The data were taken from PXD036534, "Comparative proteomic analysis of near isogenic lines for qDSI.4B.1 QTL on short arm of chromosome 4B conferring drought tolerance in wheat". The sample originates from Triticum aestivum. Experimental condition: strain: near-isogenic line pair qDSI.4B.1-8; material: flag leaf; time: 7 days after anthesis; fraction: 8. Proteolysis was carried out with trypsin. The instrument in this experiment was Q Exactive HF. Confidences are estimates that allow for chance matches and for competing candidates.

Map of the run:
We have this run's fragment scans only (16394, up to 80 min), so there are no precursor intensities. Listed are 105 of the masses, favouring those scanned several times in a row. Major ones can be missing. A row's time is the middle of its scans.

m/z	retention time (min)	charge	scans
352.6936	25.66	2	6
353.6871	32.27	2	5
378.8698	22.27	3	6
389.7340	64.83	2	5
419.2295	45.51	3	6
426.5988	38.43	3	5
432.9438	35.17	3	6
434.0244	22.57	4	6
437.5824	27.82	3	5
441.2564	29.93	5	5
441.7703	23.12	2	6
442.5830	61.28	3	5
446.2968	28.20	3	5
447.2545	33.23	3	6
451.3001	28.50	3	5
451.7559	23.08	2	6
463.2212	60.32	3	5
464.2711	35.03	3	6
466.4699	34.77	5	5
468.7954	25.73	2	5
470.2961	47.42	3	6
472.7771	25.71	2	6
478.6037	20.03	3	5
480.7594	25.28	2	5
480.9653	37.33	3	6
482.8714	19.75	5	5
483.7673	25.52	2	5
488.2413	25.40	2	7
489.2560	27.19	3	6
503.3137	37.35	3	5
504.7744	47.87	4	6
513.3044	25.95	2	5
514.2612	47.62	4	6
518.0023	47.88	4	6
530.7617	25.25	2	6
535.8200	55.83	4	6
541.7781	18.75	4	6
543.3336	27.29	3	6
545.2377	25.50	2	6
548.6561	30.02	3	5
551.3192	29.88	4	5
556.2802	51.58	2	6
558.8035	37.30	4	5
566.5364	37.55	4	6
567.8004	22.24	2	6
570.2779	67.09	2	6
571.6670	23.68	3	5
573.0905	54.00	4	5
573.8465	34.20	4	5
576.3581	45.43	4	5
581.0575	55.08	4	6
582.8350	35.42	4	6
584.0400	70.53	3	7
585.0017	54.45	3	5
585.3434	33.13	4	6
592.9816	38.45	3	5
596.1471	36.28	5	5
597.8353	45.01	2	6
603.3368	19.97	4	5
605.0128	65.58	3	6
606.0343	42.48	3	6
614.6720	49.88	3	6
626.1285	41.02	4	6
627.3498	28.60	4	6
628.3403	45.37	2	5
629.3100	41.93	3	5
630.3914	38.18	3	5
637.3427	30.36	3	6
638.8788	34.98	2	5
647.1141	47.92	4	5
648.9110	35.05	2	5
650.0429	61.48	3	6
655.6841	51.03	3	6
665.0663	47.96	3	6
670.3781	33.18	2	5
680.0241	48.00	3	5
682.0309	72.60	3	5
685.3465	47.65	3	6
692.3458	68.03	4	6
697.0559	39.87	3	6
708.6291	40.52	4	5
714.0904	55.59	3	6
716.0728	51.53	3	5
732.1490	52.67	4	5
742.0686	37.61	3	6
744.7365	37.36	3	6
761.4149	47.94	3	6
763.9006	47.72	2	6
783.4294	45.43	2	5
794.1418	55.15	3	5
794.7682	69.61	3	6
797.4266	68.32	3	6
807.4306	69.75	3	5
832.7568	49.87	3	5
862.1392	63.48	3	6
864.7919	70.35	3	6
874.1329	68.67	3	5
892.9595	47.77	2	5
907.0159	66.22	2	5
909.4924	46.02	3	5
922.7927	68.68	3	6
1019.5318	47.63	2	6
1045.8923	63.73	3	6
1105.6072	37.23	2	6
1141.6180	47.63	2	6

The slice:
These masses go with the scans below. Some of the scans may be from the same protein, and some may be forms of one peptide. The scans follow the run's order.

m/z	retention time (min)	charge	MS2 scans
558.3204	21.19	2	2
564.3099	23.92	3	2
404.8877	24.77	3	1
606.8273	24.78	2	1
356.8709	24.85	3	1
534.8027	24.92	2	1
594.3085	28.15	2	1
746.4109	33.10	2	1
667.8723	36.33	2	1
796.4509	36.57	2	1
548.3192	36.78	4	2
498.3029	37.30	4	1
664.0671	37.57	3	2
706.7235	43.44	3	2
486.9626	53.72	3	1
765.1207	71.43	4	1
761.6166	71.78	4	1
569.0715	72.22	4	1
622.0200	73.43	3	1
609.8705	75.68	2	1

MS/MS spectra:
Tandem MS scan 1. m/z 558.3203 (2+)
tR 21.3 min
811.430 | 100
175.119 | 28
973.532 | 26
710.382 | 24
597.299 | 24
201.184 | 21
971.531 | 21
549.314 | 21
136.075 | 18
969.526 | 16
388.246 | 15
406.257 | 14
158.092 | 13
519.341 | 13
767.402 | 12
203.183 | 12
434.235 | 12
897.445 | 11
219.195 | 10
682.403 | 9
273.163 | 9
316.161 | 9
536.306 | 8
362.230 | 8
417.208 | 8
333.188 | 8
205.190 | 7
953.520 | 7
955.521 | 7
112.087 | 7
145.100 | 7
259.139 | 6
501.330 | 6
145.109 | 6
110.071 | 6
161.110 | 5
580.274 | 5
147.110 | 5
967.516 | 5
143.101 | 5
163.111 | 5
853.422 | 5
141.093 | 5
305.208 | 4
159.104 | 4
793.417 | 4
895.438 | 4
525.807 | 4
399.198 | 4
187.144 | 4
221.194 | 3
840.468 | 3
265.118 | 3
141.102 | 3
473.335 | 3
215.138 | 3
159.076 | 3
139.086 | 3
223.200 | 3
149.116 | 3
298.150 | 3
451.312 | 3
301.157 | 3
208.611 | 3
Peptide matches:
1. (itraq8)-TLFSSTR 40%
Protein: Receptor-like serine/threonine-protein kinase (CFC21_105891, A0A9R1MDD4), if the peptide is right
What each peak is: 112.087 -> immonium R-NH3, 158.092 -> y1-NH3, 175.119 -> y1, 259.139 -> y2-NH3, 406.257 -> b1, 501.330 -> b2-H2O, 519.341 -> b2, 549.314 -> parent-H2O^2, 580.274 -> y5-NH3, 597.299 -> y5, 710.382 -> y6, 840.468 -> b5

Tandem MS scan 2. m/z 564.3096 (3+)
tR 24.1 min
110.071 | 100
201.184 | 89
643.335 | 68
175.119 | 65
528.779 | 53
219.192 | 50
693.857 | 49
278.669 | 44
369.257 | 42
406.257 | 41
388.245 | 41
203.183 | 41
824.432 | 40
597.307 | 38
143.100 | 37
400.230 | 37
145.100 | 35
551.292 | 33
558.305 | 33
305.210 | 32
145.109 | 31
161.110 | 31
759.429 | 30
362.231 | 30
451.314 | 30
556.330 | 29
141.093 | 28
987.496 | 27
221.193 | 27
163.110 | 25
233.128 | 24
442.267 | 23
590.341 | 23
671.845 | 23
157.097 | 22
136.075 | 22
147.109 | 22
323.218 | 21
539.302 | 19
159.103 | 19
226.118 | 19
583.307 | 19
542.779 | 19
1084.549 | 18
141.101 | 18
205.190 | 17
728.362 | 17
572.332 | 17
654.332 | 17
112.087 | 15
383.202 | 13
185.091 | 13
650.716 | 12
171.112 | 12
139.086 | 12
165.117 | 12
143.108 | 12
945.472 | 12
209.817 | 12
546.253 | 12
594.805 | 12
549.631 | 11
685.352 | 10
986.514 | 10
Peptide matches:
1. (itraq8)-TPSPYGIDRPQR 99%
Protein: DEK-C domain-containing protein (LOC123097261, A0A3B6JHG8)
What each peak is: 112.087 -> immonium R-NH3, 136.075 -> immonium Y, 175.119 -> y1, 278.669 -> y4^2, 305.210 -> whole tag, 383.202 -> y3-NH3, 400.230 -> y3, 406.257 -> b1, 539.302 -> y4-NH3, 542.779 -> y9-NH3^2, 546.253 -> internal PYGID, 551.292 -> y9^2, 556.330 -> y4, 558.305 -> parent-H2O^3, 572.332 -> b3-H2O, 590.341 -> b3, 594.805 -> y10^2, 643.335 -> y11^2, 654.332 -> y5-NH3, 824.432 -> y7-NH3, 986.514 -> y8-H2O, 987.496 -> y8-NH3, 1084.549 -> y9-NH3

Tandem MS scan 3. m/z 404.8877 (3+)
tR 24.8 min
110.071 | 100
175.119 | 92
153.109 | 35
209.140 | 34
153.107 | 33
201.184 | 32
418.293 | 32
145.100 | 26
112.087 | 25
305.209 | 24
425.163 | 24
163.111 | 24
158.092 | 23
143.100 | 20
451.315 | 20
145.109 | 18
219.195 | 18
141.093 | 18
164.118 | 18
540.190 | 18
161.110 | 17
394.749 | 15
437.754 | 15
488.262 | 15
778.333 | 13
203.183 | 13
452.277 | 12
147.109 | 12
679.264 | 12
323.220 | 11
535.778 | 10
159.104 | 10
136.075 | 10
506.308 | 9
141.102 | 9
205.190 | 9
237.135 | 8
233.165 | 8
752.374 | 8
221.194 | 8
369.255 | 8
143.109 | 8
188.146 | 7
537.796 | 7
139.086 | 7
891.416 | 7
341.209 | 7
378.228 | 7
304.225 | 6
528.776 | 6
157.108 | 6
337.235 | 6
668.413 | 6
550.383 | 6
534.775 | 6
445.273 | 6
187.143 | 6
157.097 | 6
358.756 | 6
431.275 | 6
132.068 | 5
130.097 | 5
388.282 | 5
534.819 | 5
Peptide matches:
1. (itraq8)-IVRDTC(mmts)R 98%
Protein: S-adenosylmethionine synthase (SAMS, B0LXM0)
What each peak is: 112.087 -> immonium R-NH3, 157.108 -> y1-H2O, 158.092 -> y1-NH3, 175.119 -> y1, 305.209 -> whole tag, 337.235 -> b3^2, 394.749 -> b4^2, 418.293 -> b1, 425.163 -> y3, 445.273 -> b5^2, 540.190 -> y4, 679.264 -> y5-NH3, 778.333 -> y6-NH3

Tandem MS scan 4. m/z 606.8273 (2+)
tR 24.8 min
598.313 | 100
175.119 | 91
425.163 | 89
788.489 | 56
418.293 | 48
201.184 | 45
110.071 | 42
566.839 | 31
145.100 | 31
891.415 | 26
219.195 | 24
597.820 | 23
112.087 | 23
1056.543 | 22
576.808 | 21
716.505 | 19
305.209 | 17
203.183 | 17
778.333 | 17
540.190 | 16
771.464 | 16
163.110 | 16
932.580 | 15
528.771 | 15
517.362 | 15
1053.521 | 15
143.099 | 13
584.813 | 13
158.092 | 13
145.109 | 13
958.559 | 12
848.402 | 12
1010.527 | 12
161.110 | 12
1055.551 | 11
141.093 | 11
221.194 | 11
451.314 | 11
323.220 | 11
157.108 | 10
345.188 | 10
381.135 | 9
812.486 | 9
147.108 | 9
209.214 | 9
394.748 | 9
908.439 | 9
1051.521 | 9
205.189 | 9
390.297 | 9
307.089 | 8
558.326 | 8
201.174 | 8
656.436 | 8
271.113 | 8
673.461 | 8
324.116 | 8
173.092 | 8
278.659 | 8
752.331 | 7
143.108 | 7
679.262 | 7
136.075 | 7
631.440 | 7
The same neutral mass as scan 3, in a different charge state and at about the same time. Recurring here: scan 3's b1, b4^2, y1, y3 and y4.
Peptide matches:
1. (itraq8)-IVRDTC(mmts)R 99%
Protein: S-adenosylmethionine synthase (SAMS, B0LXM0)
What each peak is: 112.087 -> immonium R-NH3, 157.108 -> y1-H2O, 158.092 -> y1-NH3, 175.119 -> y1, 305.209 -> whole tag, 307.089 -> y2-NH3, 324.116 -> y2, 390.297 -> a1, 394.748 -> b4^2, 418.293 -> b1, 425.163 -> y3, 517.362 -> b2, 540.190 -> y4, 597.820 -> parent-H2O^2, 598.313 -> parent-NH3^2, 656.436 -> b3-NH3, 673.461 -> b3, 679.262 -> y5-NH3, 771.464 -> b4-NH3, 778.333 -> y6-NH3, 788.489 -> b4

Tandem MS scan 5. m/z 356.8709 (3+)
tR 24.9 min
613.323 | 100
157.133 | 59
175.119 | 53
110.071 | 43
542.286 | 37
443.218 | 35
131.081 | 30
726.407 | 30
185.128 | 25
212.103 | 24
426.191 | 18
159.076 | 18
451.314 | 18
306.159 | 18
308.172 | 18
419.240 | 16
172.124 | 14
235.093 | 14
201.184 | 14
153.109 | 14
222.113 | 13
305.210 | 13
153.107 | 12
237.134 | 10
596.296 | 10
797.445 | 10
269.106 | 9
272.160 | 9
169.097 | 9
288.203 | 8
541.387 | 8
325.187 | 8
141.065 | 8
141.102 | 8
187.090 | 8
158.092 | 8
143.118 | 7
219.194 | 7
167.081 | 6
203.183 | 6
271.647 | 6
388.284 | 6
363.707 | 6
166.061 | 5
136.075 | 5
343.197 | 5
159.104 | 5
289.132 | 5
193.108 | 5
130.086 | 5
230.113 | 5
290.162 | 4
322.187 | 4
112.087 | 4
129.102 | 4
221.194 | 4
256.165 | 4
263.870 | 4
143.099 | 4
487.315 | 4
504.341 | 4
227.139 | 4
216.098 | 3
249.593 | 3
Peptide matches:
1. LASAIAVHMR 99%
Protein: Large ribosomal subunit protein uL13c (A0A3B6GYN3)
What each peak is: 110.071 -> immonium H, 112.087 -> immonium R-NH3, 131.081 -> internal AS-CO, 141.065 -> internal AS-H2O, 157.133 -> a2, 158.092 -> y1-NH3, 159.076 -> internal AS, 175.119 -> y1, 185.128 -> b2, 212.103 -> internal ASA-H2O, 222.113 -> y3^2, 230.113 -> internal ASA, 237.134 -> internal VH, 256.165 -> internal AIA, 269.106 -> internal HM, 271.647 -> y4^2, 272.160 -> b3, 289.132 -> y2-NH3, 306.159 -> y2, 308.172 -> internal AVH, 325.187 -> b4-H2O, 343.197 -> b4, 363.707 -> y6^2, 426.191 -> y3-NH3, 443.218 -> y3, 542.286 -> y4, 596.296 -> y5-NH3, 613.323 -> y5, 726.407 -> y6, 797.445 -> y7

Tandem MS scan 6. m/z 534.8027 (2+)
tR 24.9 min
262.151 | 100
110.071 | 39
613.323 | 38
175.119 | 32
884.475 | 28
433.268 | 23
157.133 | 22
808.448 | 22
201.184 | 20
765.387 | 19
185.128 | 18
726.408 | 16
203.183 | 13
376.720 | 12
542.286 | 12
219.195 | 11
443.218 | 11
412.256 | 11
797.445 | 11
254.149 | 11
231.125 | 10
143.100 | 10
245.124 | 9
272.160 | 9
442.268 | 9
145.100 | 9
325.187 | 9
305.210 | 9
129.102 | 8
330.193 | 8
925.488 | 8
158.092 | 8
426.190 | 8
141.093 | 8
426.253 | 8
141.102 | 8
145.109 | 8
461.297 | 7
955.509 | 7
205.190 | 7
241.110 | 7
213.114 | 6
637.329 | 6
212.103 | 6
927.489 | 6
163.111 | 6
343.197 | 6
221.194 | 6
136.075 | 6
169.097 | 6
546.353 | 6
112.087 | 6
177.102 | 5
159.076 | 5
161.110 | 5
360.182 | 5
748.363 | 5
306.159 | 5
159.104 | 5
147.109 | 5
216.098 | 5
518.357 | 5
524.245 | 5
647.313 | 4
The same neutral mass as scan 5, in a different charge state and at about the same time. The peaks in common include that scan's b4, y1, y2, y3, y4, y5, y6 and y7.
Peptide matches:
1. LASAIAVHMR 99%
Protein: Large ribosomal subunit protein uL13c (A0A3B6GYN3)
What each peak is: 110.071 -> immonium H, 112.087 -> immonium R-NH3, 157.133 -> a2, 158.092 -> y1-NH3, 175.119 -> y1, 185.128 -> b2, 254.149 -> b3-H2O, 272.160 -> b3, 306.159 -> y2, 325.187 -> b4-H2O, 343.197 -> b4, 426.190 -> y3-NH3, 443.218 -> y3, 542.286 -> y4, 613.323 -> y5, 726.408 -> y6, 797.445 -> y7, 884.475 -> y8, 955.509 -> y9

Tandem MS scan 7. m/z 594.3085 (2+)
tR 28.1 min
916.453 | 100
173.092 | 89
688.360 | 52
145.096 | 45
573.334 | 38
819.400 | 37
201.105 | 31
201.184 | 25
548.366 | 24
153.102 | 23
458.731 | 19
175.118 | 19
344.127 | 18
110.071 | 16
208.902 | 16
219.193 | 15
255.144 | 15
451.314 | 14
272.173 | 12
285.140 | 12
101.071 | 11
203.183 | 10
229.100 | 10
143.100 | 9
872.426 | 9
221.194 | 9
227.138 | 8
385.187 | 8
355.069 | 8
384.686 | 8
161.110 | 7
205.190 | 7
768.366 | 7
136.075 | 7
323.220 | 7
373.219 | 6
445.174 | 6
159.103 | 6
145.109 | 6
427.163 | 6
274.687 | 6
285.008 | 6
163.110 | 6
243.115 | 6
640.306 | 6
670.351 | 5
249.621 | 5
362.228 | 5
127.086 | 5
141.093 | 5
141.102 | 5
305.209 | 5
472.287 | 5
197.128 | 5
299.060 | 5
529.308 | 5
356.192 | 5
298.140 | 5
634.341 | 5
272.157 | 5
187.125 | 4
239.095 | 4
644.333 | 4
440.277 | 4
Peptide matches:
1. TAVPMDTVTPR 99%
Protein: Peroxidase (CAMPLR22A2D_LOCUS2567, A0A9R1ESJ2)
What each peak is: 145.096 -> a2, 173.092 -> b2, 175.118 -> y1, 197.128 -> internal VP, 201.105 -> internal PM-CO, 229.100 -> internal PM, 255.144 -> y2-NH3, 272.157 -> b3, 272.173 -> y2, 344.127 -> internal PMD, 356.192 -> y3-NH3, 373.219 -> y3, 445.174 -> internal PMDT, 458.731 -> y8^2, 472.287 -> y4, 573.334 -> y5, 670.351 -> y6-H2O, 688.360 -> y6, 819.400 -> y7

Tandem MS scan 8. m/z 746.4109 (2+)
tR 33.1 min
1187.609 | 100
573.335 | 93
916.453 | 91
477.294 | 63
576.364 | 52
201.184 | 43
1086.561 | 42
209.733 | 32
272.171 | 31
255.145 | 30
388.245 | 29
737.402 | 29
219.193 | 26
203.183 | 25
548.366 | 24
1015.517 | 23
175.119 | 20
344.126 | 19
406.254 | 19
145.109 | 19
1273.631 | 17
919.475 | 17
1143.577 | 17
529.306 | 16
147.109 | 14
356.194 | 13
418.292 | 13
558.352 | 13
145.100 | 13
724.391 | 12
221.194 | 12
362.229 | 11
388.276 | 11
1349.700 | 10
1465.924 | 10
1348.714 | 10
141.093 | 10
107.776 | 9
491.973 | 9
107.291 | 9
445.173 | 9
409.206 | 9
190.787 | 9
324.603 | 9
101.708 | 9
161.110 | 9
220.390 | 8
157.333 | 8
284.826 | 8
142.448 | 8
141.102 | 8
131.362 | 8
Against scan 7, the neutral mass is about 304.20 Da heavier. The peaks in common include scan 7's y1, y2 and y5. Shifted by that mass: that scan's b2 to 477.294, b3 to 576.364.
Peptide matches:
1. (itraq8)-TAVPMDTVTPR 99%
Protein: Peroxidase (CAMPLR22A2D_LOCUS2567, A0A9R1ESJ2)
What each peak is: 175.119 -> y1, 255.145 -> y2-NH3, 272.171 -> y2, 344.126 -> internal PMD, 356.194 -> y3-NH3, 406.254 -> b1, 445.173 -> internal PMDT, 477.294 -> b2, 548.366 -> a3, 558.352 -> b3-H2O, 573.335 -> y5, 576.364 -> b3, 737.402 -> parent-H2O^2, 916.453 -> y8, 919.475 -> b6, 1015.517 -> y9, 1086.561 -> y10

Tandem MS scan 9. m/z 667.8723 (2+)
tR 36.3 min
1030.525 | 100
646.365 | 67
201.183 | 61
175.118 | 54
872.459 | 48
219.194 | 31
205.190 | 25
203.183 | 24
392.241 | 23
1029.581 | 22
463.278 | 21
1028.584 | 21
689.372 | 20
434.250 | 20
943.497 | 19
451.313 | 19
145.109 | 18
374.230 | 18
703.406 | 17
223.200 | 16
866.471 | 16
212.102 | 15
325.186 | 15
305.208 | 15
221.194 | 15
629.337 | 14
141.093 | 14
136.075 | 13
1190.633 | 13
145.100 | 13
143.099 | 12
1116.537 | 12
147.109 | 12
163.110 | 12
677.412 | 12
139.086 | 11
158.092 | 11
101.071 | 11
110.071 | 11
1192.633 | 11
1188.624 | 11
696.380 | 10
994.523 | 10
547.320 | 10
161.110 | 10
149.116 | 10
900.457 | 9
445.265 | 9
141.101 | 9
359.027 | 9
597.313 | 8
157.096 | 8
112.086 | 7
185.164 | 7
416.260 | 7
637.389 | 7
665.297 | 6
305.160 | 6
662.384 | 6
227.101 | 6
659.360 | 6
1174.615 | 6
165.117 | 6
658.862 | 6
Peptide matches:
1. (itraq8)-SAPEPNLFR 80%
Protein: PsbP C-terminal domain-containing protein (CFC21_105323, A0A9R1N8E0), if the peptide is right
What each peak is: 112.086 -> immonium R-NH3, 158.092 -> y1-NH3, 175.118 -> y1, 305.160 -> y2-NH3, 305.208 -> whole tag, 325.186 -> internal PNL, 392.241 -> b1, 445.265 -> b2-H2O, 463.278 -> b2, 629.337 -> y5-NH3, 646.365 -> y5, 658.862 -> parent-H2O^2, 659.360 -> parent-NH3^2, 689.372 -> b4, 872.459 -> y7, 900.457 -> b6, 943.497 -> y8

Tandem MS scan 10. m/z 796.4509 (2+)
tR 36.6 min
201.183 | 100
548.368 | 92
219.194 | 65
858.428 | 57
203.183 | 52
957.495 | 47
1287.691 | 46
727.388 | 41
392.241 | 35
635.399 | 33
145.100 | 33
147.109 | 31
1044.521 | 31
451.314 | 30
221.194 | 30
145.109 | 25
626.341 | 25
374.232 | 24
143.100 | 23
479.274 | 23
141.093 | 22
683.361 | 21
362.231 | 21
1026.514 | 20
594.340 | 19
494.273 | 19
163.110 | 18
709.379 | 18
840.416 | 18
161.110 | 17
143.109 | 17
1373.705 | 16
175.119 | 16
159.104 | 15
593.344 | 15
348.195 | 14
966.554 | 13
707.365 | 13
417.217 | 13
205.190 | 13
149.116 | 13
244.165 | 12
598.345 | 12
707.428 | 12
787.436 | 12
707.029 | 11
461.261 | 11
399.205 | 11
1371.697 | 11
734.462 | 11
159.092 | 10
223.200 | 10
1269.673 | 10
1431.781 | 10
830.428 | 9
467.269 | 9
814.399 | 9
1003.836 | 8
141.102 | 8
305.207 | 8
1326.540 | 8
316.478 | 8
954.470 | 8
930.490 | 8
Peptide matches:
1. (itraq8)-SSFM(ox)TLGPK(itraq8) 50%
2. (itraq8)-SSFTM(ox)LGPK(itraq8) 5%
The peaks leave doubt about the order of one residue pair.
Protein: GRAM domain-containing protein (CFC21_024535, A0A9R1EGI1), if the peptide is right
What each peak is (top candidate): 392.241 -> b1, 451.314 -> y1, 461.261 -> b2-H2O, 479.274 -> b2, 548.368 -> y2, 598.345 -> a3, 626.341 -> b3, 709.379 -> b4-CH4SO, 787.436 -> parent-H2O^2, 966.554 -> y6, 1026.514 -> b7-H2O, 1044.521 -> b7

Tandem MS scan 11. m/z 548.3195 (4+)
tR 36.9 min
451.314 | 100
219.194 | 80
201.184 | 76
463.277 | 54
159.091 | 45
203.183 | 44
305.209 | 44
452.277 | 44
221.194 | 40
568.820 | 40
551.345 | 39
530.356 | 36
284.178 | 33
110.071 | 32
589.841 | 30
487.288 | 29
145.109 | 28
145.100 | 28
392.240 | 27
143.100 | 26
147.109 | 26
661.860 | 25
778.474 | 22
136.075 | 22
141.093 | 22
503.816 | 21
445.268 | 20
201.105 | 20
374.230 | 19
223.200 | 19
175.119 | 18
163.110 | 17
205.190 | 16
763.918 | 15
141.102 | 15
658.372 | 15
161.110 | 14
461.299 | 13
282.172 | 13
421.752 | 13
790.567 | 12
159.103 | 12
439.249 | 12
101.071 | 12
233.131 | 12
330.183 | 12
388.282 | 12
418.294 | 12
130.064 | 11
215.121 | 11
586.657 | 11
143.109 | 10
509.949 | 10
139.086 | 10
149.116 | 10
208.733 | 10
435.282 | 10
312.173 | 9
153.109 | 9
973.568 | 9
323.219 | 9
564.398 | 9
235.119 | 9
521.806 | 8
Peptide matches:
1. (itraq8)-FVIGGPHGDAGLTGRK(itraq8) 99%
Protein: S-adenosylmethionine synthase (SAMS, B0LXM0)
What each peak is: 110.071 -> immonium H, 305.209 -> whole tag, 439.249 -> y10^3, 451.314 -> y1, 452.277 -> b1, 503.816 -> y7^2, 551.345 -> b2, 589.841 -> y9^2, 658.372 -> y10^2, 763.918 -> b13^2, 778.474 -> b5

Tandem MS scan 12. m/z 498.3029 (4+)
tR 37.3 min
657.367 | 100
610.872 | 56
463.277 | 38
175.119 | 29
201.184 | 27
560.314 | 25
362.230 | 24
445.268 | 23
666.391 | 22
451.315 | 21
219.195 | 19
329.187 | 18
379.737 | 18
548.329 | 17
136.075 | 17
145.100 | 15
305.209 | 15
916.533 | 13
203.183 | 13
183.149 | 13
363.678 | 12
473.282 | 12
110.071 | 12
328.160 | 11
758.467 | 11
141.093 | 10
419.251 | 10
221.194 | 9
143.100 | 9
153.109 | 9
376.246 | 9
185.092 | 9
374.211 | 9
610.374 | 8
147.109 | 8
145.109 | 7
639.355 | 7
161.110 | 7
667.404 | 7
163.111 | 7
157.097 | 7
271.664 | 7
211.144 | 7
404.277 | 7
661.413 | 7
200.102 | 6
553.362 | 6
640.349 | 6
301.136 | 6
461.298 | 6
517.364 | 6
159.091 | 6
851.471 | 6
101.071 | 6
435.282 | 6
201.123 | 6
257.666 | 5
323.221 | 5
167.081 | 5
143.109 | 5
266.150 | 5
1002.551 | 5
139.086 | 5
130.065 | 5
Peptide matches:
1. (itraq8)-GTPLK(itraq8)DIPSVAQR 99%
Protein: DEK-C domain-containing protein (LOC123097261, A0A3B6JHG8)
What each peak is: 101.071 -> immonium Q, 157.097 -> internal PS-CO, 167.081 -> internal PS-H2O, 175.119 -> y1, 183.149 -> internal PL-CO, 185.092 -> internal PS, 200.102 -> internal AQ, 211.144 -> internal PL, 305.209 -> whole tag, 329.187 -> y6^2, 362.230 -> b1, 374.211 -> y3, 435.282 -> a2, 445.268 -> b2-H2O, 463.277 -> b2, 473.282 -> y4, 553.362 -> b5^2, 560.314 -> y5, 610.872 -> b6^2, 639.355 -> y6-H2O, 657.367 -> y6, 661.413 -> internal LK(itraq8)D, 758.467 -> internal PLK(itraq8)D

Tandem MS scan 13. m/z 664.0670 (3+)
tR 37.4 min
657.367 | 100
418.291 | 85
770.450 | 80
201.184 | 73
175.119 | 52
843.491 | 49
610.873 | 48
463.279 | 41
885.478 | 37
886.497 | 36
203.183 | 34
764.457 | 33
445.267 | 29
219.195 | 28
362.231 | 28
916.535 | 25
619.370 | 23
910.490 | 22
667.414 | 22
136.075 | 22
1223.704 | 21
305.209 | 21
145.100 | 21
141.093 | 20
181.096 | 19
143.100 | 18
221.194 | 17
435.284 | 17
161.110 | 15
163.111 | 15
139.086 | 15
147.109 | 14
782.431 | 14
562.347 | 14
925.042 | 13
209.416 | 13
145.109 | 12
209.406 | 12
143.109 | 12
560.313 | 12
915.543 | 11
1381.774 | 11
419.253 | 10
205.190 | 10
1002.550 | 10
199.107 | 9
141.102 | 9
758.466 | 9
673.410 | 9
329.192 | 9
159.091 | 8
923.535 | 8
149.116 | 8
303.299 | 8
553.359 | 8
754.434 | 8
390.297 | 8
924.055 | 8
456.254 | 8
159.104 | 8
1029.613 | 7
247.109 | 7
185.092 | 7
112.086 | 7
Same neutral mass as scan 12, at another charge and at about the same time. Shared peaks include that scan's b1, b2, b5^2, b6^2, y1, y5, y6 and y6^2.
Peptide matches:
1. (itraq8)-GTPLK(itraq8)DIPSVAQR 99%
Protein: DEK-C domain-containing protein (LOC123097261, A0A3B6JHG8)
What each peak is: 112.086 -> immonium R-NH3, 175.119 -> y1, 305.209 -> whole tag, 329.192 -> y6^2, 362.231 -> b1, 435.284 -> a2, 445.267 -> b2-H2O, 456.254 -> y4-NH3, 463.279 -> b2, 553.359 -> b5^2, 560.313 -> y5, 610.873 -> b6^2, 657.367 -> y6, 667.414 -> b7^2, 673.410 -> b4, 758.466 -> internal PLK(itraq8)D, 764.457 -> y11^2, 770.450 -> y7, 885.478 -> y8

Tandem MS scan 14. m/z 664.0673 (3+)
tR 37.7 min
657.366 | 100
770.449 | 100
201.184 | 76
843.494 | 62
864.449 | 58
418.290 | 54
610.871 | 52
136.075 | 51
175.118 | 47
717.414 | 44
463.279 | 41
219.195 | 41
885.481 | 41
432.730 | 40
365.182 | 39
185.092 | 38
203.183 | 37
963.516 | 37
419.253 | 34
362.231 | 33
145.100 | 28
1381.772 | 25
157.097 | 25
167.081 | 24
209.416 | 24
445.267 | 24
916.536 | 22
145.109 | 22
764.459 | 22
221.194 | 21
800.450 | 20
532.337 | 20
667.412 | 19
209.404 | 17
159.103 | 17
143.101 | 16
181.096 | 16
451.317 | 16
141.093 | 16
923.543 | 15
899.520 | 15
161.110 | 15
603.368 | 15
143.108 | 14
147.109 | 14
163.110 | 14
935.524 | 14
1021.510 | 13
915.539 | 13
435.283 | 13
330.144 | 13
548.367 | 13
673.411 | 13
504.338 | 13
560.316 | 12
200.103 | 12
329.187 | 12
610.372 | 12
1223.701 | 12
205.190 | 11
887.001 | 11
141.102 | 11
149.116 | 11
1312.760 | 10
The same precursor as scan 13 and at about the same time. Recurring here: that scan's b7^2, y1, y5, y6, y6^2, y7, y8 and y11^2.
Peptide matches:
1. (itraq8)-GTPLK(itraq8)DIPSVAQR 99%
Protein: DEK-C domain-containing protein (LOC123097261, A0A3B6JHG8)
What each peak is: 175.118 -> y1, 329.187 -> y6^2, 362.231 -> b1, 435.283 -> a2, 445.267 -> b2-H2O, 463.279 -> b2, 532.337 -> a3, 560.316 -> y5, 610.871 -> b6^2, 657.366 -> y6, 667.412 -> b7^2, 673.411 -> b4, 764.459 -> y11^2, 770.449 -> y7, 885.481 -> y8, 899.520 -> b12-H2O^2

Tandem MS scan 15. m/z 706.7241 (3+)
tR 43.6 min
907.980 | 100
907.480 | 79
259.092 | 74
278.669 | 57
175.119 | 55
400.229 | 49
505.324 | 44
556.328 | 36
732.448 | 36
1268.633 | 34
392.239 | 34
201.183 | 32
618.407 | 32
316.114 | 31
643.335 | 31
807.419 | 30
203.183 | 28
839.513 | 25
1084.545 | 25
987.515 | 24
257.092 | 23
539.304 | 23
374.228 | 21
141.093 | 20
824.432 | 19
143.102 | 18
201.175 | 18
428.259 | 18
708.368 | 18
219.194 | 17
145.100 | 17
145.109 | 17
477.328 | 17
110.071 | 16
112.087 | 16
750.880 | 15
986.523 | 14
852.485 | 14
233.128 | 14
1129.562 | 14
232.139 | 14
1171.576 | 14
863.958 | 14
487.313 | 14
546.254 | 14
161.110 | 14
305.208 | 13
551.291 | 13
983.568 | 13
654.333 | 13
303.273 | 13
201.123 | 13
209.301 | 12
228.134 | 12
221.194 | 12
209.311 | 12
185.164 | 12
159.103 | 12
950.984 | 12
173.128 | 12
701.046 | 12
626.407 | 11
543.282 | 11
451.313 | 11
Relative to scan 2, this peptide measures about 427.24 Da heavier. Shared peaks include scan 2's y1, y3, y4, y4^2, y9^2 and y11^2.
Peptide matches:
1. (itraq8)-SLLNTPSPYGIDRPQR 99%
Protein: DEK-C domain-containing protein (LOC123097261, A0A3B6JHG8)
What each peak is: 112.087 -> immonium R-NH3, 175.119 -> y1, 228.134 -> internal LN, 278.669 -> y4^2, 392.239 -> b1, 400.229 -> y3, 477.328 -> a2, 487.313 -> b2-H2O, 505.324 -> b2, 539.304 -> y4-NH3, 546.254 -> internal PYGID, 551.291 -> y9^2, 556.328 -> y4, 618.407 -> b3, 643.335 -> y11^2, 654.333 -> y5-NH3, 701.046 -> parent-NH3^3, 732.448 -> b4, 750.880 -> y13^2, 807.419 -> y14^2, 824.432 -> y7-NH3, 863.958 -> y15^2, 986.523 -> y8-H2O, 987.515 -> y8-NH3, 1084.545 -> y9-NH3, 1171.576 -> y10-NH3, 1268.633 -> y11-NH3

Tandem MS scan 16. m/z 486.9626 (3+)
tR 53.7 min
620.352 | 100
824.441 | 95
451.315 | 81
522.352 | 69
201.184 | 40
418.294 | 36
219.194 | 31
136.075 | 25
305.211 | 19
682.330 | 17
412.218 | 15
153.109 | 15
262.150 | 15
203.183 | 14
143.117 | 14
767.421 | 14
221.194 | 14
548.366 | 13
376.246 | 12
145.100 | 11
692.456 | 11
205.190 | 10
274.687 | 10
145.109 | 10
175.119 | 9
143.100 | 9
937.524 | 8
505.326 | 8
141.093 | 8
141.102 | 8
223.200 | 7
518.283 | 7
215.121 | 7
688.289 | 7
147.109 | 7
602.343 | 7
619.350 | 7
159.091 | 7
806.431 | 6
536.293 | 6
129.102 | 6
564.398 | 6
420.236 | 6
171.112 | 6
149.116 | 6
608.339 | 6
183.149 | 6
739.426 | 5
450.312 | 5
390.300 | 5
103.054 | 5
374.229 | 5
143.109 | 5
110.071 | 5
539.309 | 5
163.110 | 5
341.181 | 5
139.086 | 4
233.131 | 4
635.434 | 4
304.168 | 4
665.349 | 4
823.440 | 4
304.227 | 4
Peptide matches:
1. (itraq8)-ISDFGLAK(itraq8) 80%
2. (itraq8)-LSDFGLAK(itraq8) 5%
3. (itraq8)-ISDFGIAK(itraq8) 5%
4. (itraq8)-LSDFGIAK(itraq8) 5%
The I/L forms fit the peaks equally well.
Protein: Receptor-like serine/threonine-protein kinase (CFC21_105891, A0A9R1MDD4)
What each peak is (top candidate): 143.117 -> internal GL-CO, 171.112 -> internal GL, 305.211 -> whole tag, 390.300 -> a1, 418.294 -> b1, 451.315 -> y1, 505.326 -> b2, 522.352 -> y2, 602.343 -> b3-H2O, 620.352 -> b3, 635.434 -> y3, 692.456 -> y4, 739.426 -> a4, 767.421 -> b4, 806.431 -> b5-H2O, 824.441 -> b5, 937.524 -> b6

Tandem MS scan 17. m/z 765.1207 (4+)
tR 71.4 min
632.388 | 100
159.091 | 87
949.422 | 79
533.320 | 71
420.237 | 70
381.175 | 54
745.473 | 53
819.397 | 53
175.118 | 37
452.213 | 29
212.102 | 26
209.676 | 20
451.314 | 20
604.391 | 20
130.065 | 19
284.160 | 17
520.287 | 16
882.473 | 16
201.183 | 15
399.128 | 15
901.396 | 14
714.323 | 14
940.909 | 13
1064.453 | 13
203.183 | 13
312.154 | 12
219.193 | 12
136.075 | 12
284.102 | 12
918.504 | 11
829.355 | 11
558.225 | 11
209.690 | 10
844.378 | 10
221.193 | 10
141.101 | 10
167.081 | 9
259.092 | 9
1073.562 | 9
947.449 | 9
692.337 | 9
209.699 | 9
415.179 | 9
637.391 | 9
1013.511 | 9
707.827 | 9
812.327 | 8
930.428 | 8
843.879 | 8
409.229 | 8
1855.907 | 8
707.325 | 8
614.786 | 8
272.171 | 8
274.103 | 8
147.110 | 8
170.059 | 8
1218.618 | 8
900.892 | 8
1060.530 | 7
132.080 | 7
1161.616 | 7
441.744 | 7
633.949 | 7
Peptide matches:
1. (itraq8)-DLVIWNDPNSGEWVALDDRC(mmts)PHR 99%
Protein: a variant or close relative of Rieske domain-containing protein (CFC21_054916, A0A9R1GF37)
What each peak is: 159.091 -> immonium W, 175.118 -> y1, 212.102 -> internal PN, 274.103 -> internal SGE, 409.229 -> y3, 415.179 -> y6^2, 420.237 -> b1, 533.320 -> b2, 558.225 -> y4, 604.391 -> a3, 632.388 -> b3, 707.325 -> y11^2, 707.827 -> y11^2+i, 714.323 -> y5, 745.473 -> b4, 812.327 -> y6-NH3, 829.355 -> y6, 843.879 -> y14^2, 844.378 -> y14^2+i, 900.892 -> y15^2, 901.396 -> y15^2+i, 940.909 -> y16-NH3^2, 949.422 -> y16^2

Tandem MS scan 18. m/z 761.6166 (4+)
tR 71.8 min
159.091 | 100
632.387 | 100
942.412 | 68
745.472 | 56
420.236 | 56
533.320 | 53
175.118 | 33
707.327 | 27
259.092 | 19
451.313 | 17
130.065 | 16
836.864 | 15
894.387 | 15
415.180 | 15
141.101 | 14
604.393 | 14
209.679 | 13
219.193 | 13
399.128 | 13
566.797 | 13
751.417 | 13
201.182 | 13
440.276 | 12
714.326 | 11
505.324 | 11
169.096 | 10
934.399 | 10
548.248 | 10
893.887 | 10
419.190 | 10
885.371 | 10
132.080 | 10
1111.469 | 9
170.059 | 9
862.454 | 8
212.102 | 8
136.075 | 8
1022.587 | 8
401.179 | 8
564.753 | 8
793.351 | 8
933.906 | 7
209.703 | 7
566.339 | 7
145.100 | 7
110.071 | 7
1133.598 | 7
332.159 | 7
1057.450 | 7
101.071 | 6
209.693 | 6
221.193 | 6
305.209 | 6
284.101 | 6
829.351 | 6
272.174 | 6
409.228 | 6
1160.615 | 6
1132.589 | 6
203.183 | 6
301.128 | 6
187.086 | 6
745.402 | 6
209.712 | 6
Peptide matches:
1. (itraq8)-DLVLWNDPNSGDWVALDDRC(mmts)PHR 50%
2. (itraq8)-DLVIWNDPNSGDWVALDDRC(mmts)PHR 50%
The I/L forms fit the peaks equally well.
Protein: Rieske domain-containing protein (CFC21_054916, A0A9R1GF37)
What each peak is (top candidate): 110.071 -> immonium H, 159.091 -> immonium W, 175.118 -> y1, 212.102 -> internal PN, 301.128 -> internal WN, 305.209 -> whole tag, 401.179 -> internal DWV, 409.228 -> y3, 415.180 -> y6^2, 420.236 -> b1, 505.324 -> a2, 533.320 -> b2, 564.753 -> y9^2, 604.393 -> a3, 632.387 -> b3, 707.327 -> y11^2, 714.326 -> y5, 745.472 -> b4, 793.351 -> y13^2, 829.351 -> y6, 836.864 -> y14^2, 885.371 -> y15-NH3^2, 893.887 -> y15^2, 894.387 -> y15^2+i, 933.906 -> y16-NH3^2, 942.412 -> y16^2, 1111.469 -> y9-NH3, 1160.615 -> b7

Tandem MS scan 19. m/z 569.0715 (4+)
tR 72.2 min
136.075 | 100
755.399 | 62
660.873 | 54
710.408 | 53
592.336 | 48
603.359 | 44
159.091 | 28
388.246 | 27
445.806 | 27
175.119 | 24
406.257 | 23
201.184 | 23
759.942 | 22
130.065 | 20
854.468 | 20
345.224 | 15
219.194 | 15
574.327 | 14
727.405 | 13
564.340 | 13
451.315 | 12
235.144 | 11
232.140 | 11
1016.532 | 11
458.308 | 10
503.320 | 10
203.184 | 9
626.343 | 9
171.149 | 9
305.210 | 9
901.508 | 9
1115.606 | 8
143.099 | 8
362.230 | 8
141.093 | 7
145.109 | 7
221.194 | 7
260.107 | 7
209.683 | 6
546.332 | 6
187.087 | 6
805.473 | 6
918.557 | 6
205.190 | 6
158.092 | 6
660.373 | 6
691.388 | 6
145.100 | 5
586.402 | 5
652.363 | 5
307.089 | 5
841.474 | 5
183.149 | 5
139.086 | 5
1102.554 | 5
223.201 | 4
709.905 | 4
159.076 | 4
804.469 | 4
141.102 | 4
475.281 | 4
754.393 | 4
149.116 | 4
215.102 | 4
Peptide matches:
1. (itraq8)-TWYVVDAEDK(itraq8)ILGR 99%
Protein: Large ribosomal subunit protein uL13c (A0A3B6GYN3)
What each peak is: 136.075 -> immonium Y, 158.092 -> y1-NH3, 159.091 -> immonium W, 175.119 -> y1, 215.102 -> internal VD, 232.140 -> y2, 305.210 -> whole tag, 345.224 -> y3, 406.257 -> b1, 445.806 -> y5^2, 458.308 -> y4, 503.320 -> y6^2, 564.340 -> a2, 574.327 -> b2-H2O, 592.336 -> b2, 603.359 -> y8^2, 652.363 -> y9-NH3^2, 660.873 -> y9^2, 710.408 -> y10^2, 727.405 -> a3, 755.399 -> b3, 759.942 -> y11^2, 841.474 -> y12^2, 854.468 -> b4

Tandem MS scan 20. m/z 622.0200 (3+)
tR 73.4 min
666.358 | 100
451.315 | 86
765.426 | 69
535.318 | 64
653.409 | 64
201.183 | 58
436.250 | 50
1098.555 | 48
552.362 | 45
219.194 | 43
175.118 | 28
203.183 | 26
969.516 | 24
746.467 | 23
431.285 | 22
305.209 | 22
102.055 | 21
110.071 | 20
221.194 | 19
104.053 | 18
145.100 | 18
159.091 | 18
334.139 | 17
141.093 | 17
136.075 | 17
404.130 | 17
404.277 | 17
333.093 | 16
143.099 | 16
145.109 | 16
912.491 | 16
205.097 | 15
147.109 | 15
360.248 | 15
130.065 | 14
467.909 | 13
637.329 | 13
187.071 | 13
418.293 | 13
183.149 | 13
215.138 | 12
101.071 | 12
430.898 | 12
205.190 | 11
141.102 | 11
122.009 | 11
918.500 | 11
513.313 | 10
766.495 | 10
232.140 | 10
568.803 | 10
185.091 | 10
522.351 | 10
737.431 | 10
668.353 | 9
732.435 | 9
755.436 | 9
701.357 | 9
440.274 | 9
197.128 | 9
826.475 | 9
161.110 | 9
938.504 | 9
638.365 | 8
Peptide matches:
1. (itraq8)-MVMVFGEITTK(itraq8) 99%
Protein: S-adenosylmethionine synthase (SAMS, B0LXM0)
What each peak is: 102.055 -> immonium E, 104.053 -> immonium M, 187.071 -> internal GE, 197.128 -> internal IT-H2O, 205.097 -> internal FG, 215.138 -> internal IT, 305.209 -> whole tag, 334.139 -> internal FGE, 436.250 -> b1, 451.315 -> y1, 535.318 -> b2, 552.362 -> y2, 638.365 -> a3, 653.409 -> y3, 666.358 -> b3, 737.431 -> a4, 765.426 -> b4, 766.495 -> y4, 912.491 -> b5, 969.516 -> b6, 1098.555 -> b7

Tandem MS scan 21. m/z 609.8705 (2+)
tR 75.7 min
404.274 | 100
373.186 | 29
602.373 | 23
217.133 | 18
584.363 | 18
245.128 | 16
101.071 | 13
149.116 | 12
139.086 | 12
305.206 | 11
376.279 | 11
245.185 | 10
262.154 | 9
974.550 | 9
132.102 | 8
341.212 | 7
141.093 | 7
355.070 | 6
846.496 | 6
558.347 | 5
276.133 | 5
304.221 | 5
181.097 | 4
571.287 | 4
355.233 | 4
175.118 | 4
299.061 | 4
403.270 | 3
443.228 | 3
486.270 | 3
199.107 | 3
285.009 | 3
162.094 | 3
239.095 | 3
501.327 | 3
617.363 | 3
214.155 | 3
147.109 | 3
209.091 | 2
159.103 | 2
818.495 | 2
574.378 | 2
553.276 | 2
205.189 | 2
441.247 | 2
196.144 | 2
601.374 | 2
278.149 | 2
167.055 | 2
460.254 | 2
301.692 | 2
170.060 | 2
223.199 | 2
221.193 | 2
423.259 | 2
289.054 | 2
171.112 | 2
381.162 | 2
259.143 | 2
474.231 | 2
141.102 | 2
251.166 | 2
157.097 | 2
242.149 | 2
Peptide matches:
1. (itraq8)-VPTPFQLL 99%
Protein: Rieske domain-containing protein (CFC21_054916, A0A9R1GF37)
What each peak is: 101.071 -> immonium Q, 132.102 -> y1, 171.112 -> internal PT-CO, 181.097 -> internal PT-H2O, 199.107 -> internal PT, 214.155 -> internal QL-CO, 217.133 -> internal PF-CO, 242.149 -> internal QL, 245.128 -> internal PF, 245.185 -> y2, 276.133 -> internal FQ, 355.233 -> y3-H2O, 373.186 -> internal PFQ, 376.279 -> a1, 404.274 -> b1, 474.231 -> internal TPFQ, 486.270 -> internal PFQL, 501.327 -> b2, 574.378 -> a3, 584.363 -> b3-H2O, 602.373 -> b3, 617.363 -> y5, 818.495 -> a5, 846.496 -> b5, 974.550 -> b6

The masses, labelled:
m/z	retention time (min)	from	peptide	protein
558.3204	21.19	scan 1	(itraq8)-TLFSSTR (only a guess)	Receptor-like serine/threonine-protein kinase (A0A9R1MDD4), if the peptide is right
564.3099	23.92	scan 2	(itraq8)-TPSPYGIDRPQR	DEK-C domain-containing protein (A0A3B6JHG8)
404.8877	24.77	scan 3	(itraq8)-IVRDTC(mmts)R	SAMS
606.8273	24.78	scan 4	(itraq8)-IVRDTC(mmts)R	SAMS
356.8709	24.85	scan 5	LASAIAVHMR	Large ribosomal subunit protein uL13c (A0A3B6GYN3)
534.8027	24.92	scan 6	LASAIAVHMR	Large ribosomal subunit protein uL13c (A0A3B6GYN3)
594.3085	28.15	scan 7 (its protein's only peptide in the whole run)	TAVPMDTVTPR	Peroxidase (A0A9R1ESJ2) (rests on one peptide)
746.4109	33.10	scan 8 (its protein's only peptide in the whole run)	(itraq8)-TAVPMDTVTPR	Peroxidase (A0A9R1ESJ2) (rests on one peptide)
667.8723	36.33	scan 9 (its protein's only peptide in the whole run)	(itraq8)-SAPEPNLFR (uncertain)	PsbP C-terminal domain-containing protein (A0A9R1N8E0), if the peptide is right (rests on one peptide)
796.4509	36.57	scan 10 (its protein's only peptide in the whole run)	(itraq8)-SSFM(ox)TLGPK(itraq8) (uncertain)	GRAM domain-containing protein (A0A9R1EGI1), if the peptide is right (rests on one peptide)
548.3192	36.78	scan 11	(itraq8)-FVIGGPHGDAGLTGRK(itraq8)	SAMS
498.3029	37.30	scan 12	(itraq8)-GTPLK(itraq8)DIPSVAQR	DEK-C domain-containing protein (A0A3B6JHG8)
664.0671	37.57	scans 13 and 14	(itraq8)-GTPLK(itraq8)DIPSVAQR	DEK-C domain-containing protein (A0A3B6JHG8)
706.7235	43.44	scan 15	(itraq8)-SLLNTPSPYGIDRPQR	DEK-C domain-containing protein (A0A3B6JHG8)
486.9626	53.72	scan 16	(itraq8)-ISDFGLAK(itraq8) (I or L uncertain)	Receptor-like serine/threonine-protein kinase (A0A9R1MDD4)
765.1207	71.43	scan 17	(itraq8)-DLVIWNDPNSGEWVALDDRC(mmts)PHR	a variant or close relative of Rieske domain-containing protein (A0A9R1GF37)
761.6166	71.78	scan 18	(itraq8)-DLVLWNDPNSGDWVALDDRC(mmts)PHR (I or L uncertain)	Rieske domain-containing protein (A0A9R1GF37)
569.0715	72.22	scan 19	(itraq8)-TWYVVDAEDK(itraq8)ILGR	Large ribosomal subunit protein uL13c (A0A3B6GYN3)
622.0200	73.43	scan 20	(itraq8)-MVMVFGEITTK(itraq8)	SAMS
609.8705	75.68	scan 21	(itraq8)-VPTPFQLL	Rieske domain-containing protein (A0A9R1GF37)

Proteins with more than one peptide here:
- Scans 2, 12, 13, 14 and 15: 3 peptides of DEK-C domain-containing protein (LOC123097261, A0A3B6JHG8). These scans cover residues 587-602 and 629-641 of its 1002 residues.
- Scans 3, 4, 11 and 20: 3 peptides of S-adenosylmethionine synthase (SAMS, B0LXM0). These scans cover residues 53-63, 71-77 and 241-256 of its 396 residues.
- Scans 5, 6 and 19: 2 peptides of Large ribosomal subunit protein uL13c (A0A3B6GYN3). These scans cover residues 92-115 of its 229 residues.
- Scans 17, 18 and 21: 3 peptides of Rieske domain-containing protein (CFC21_054916, A0A9R1GF37) or of its close relatives.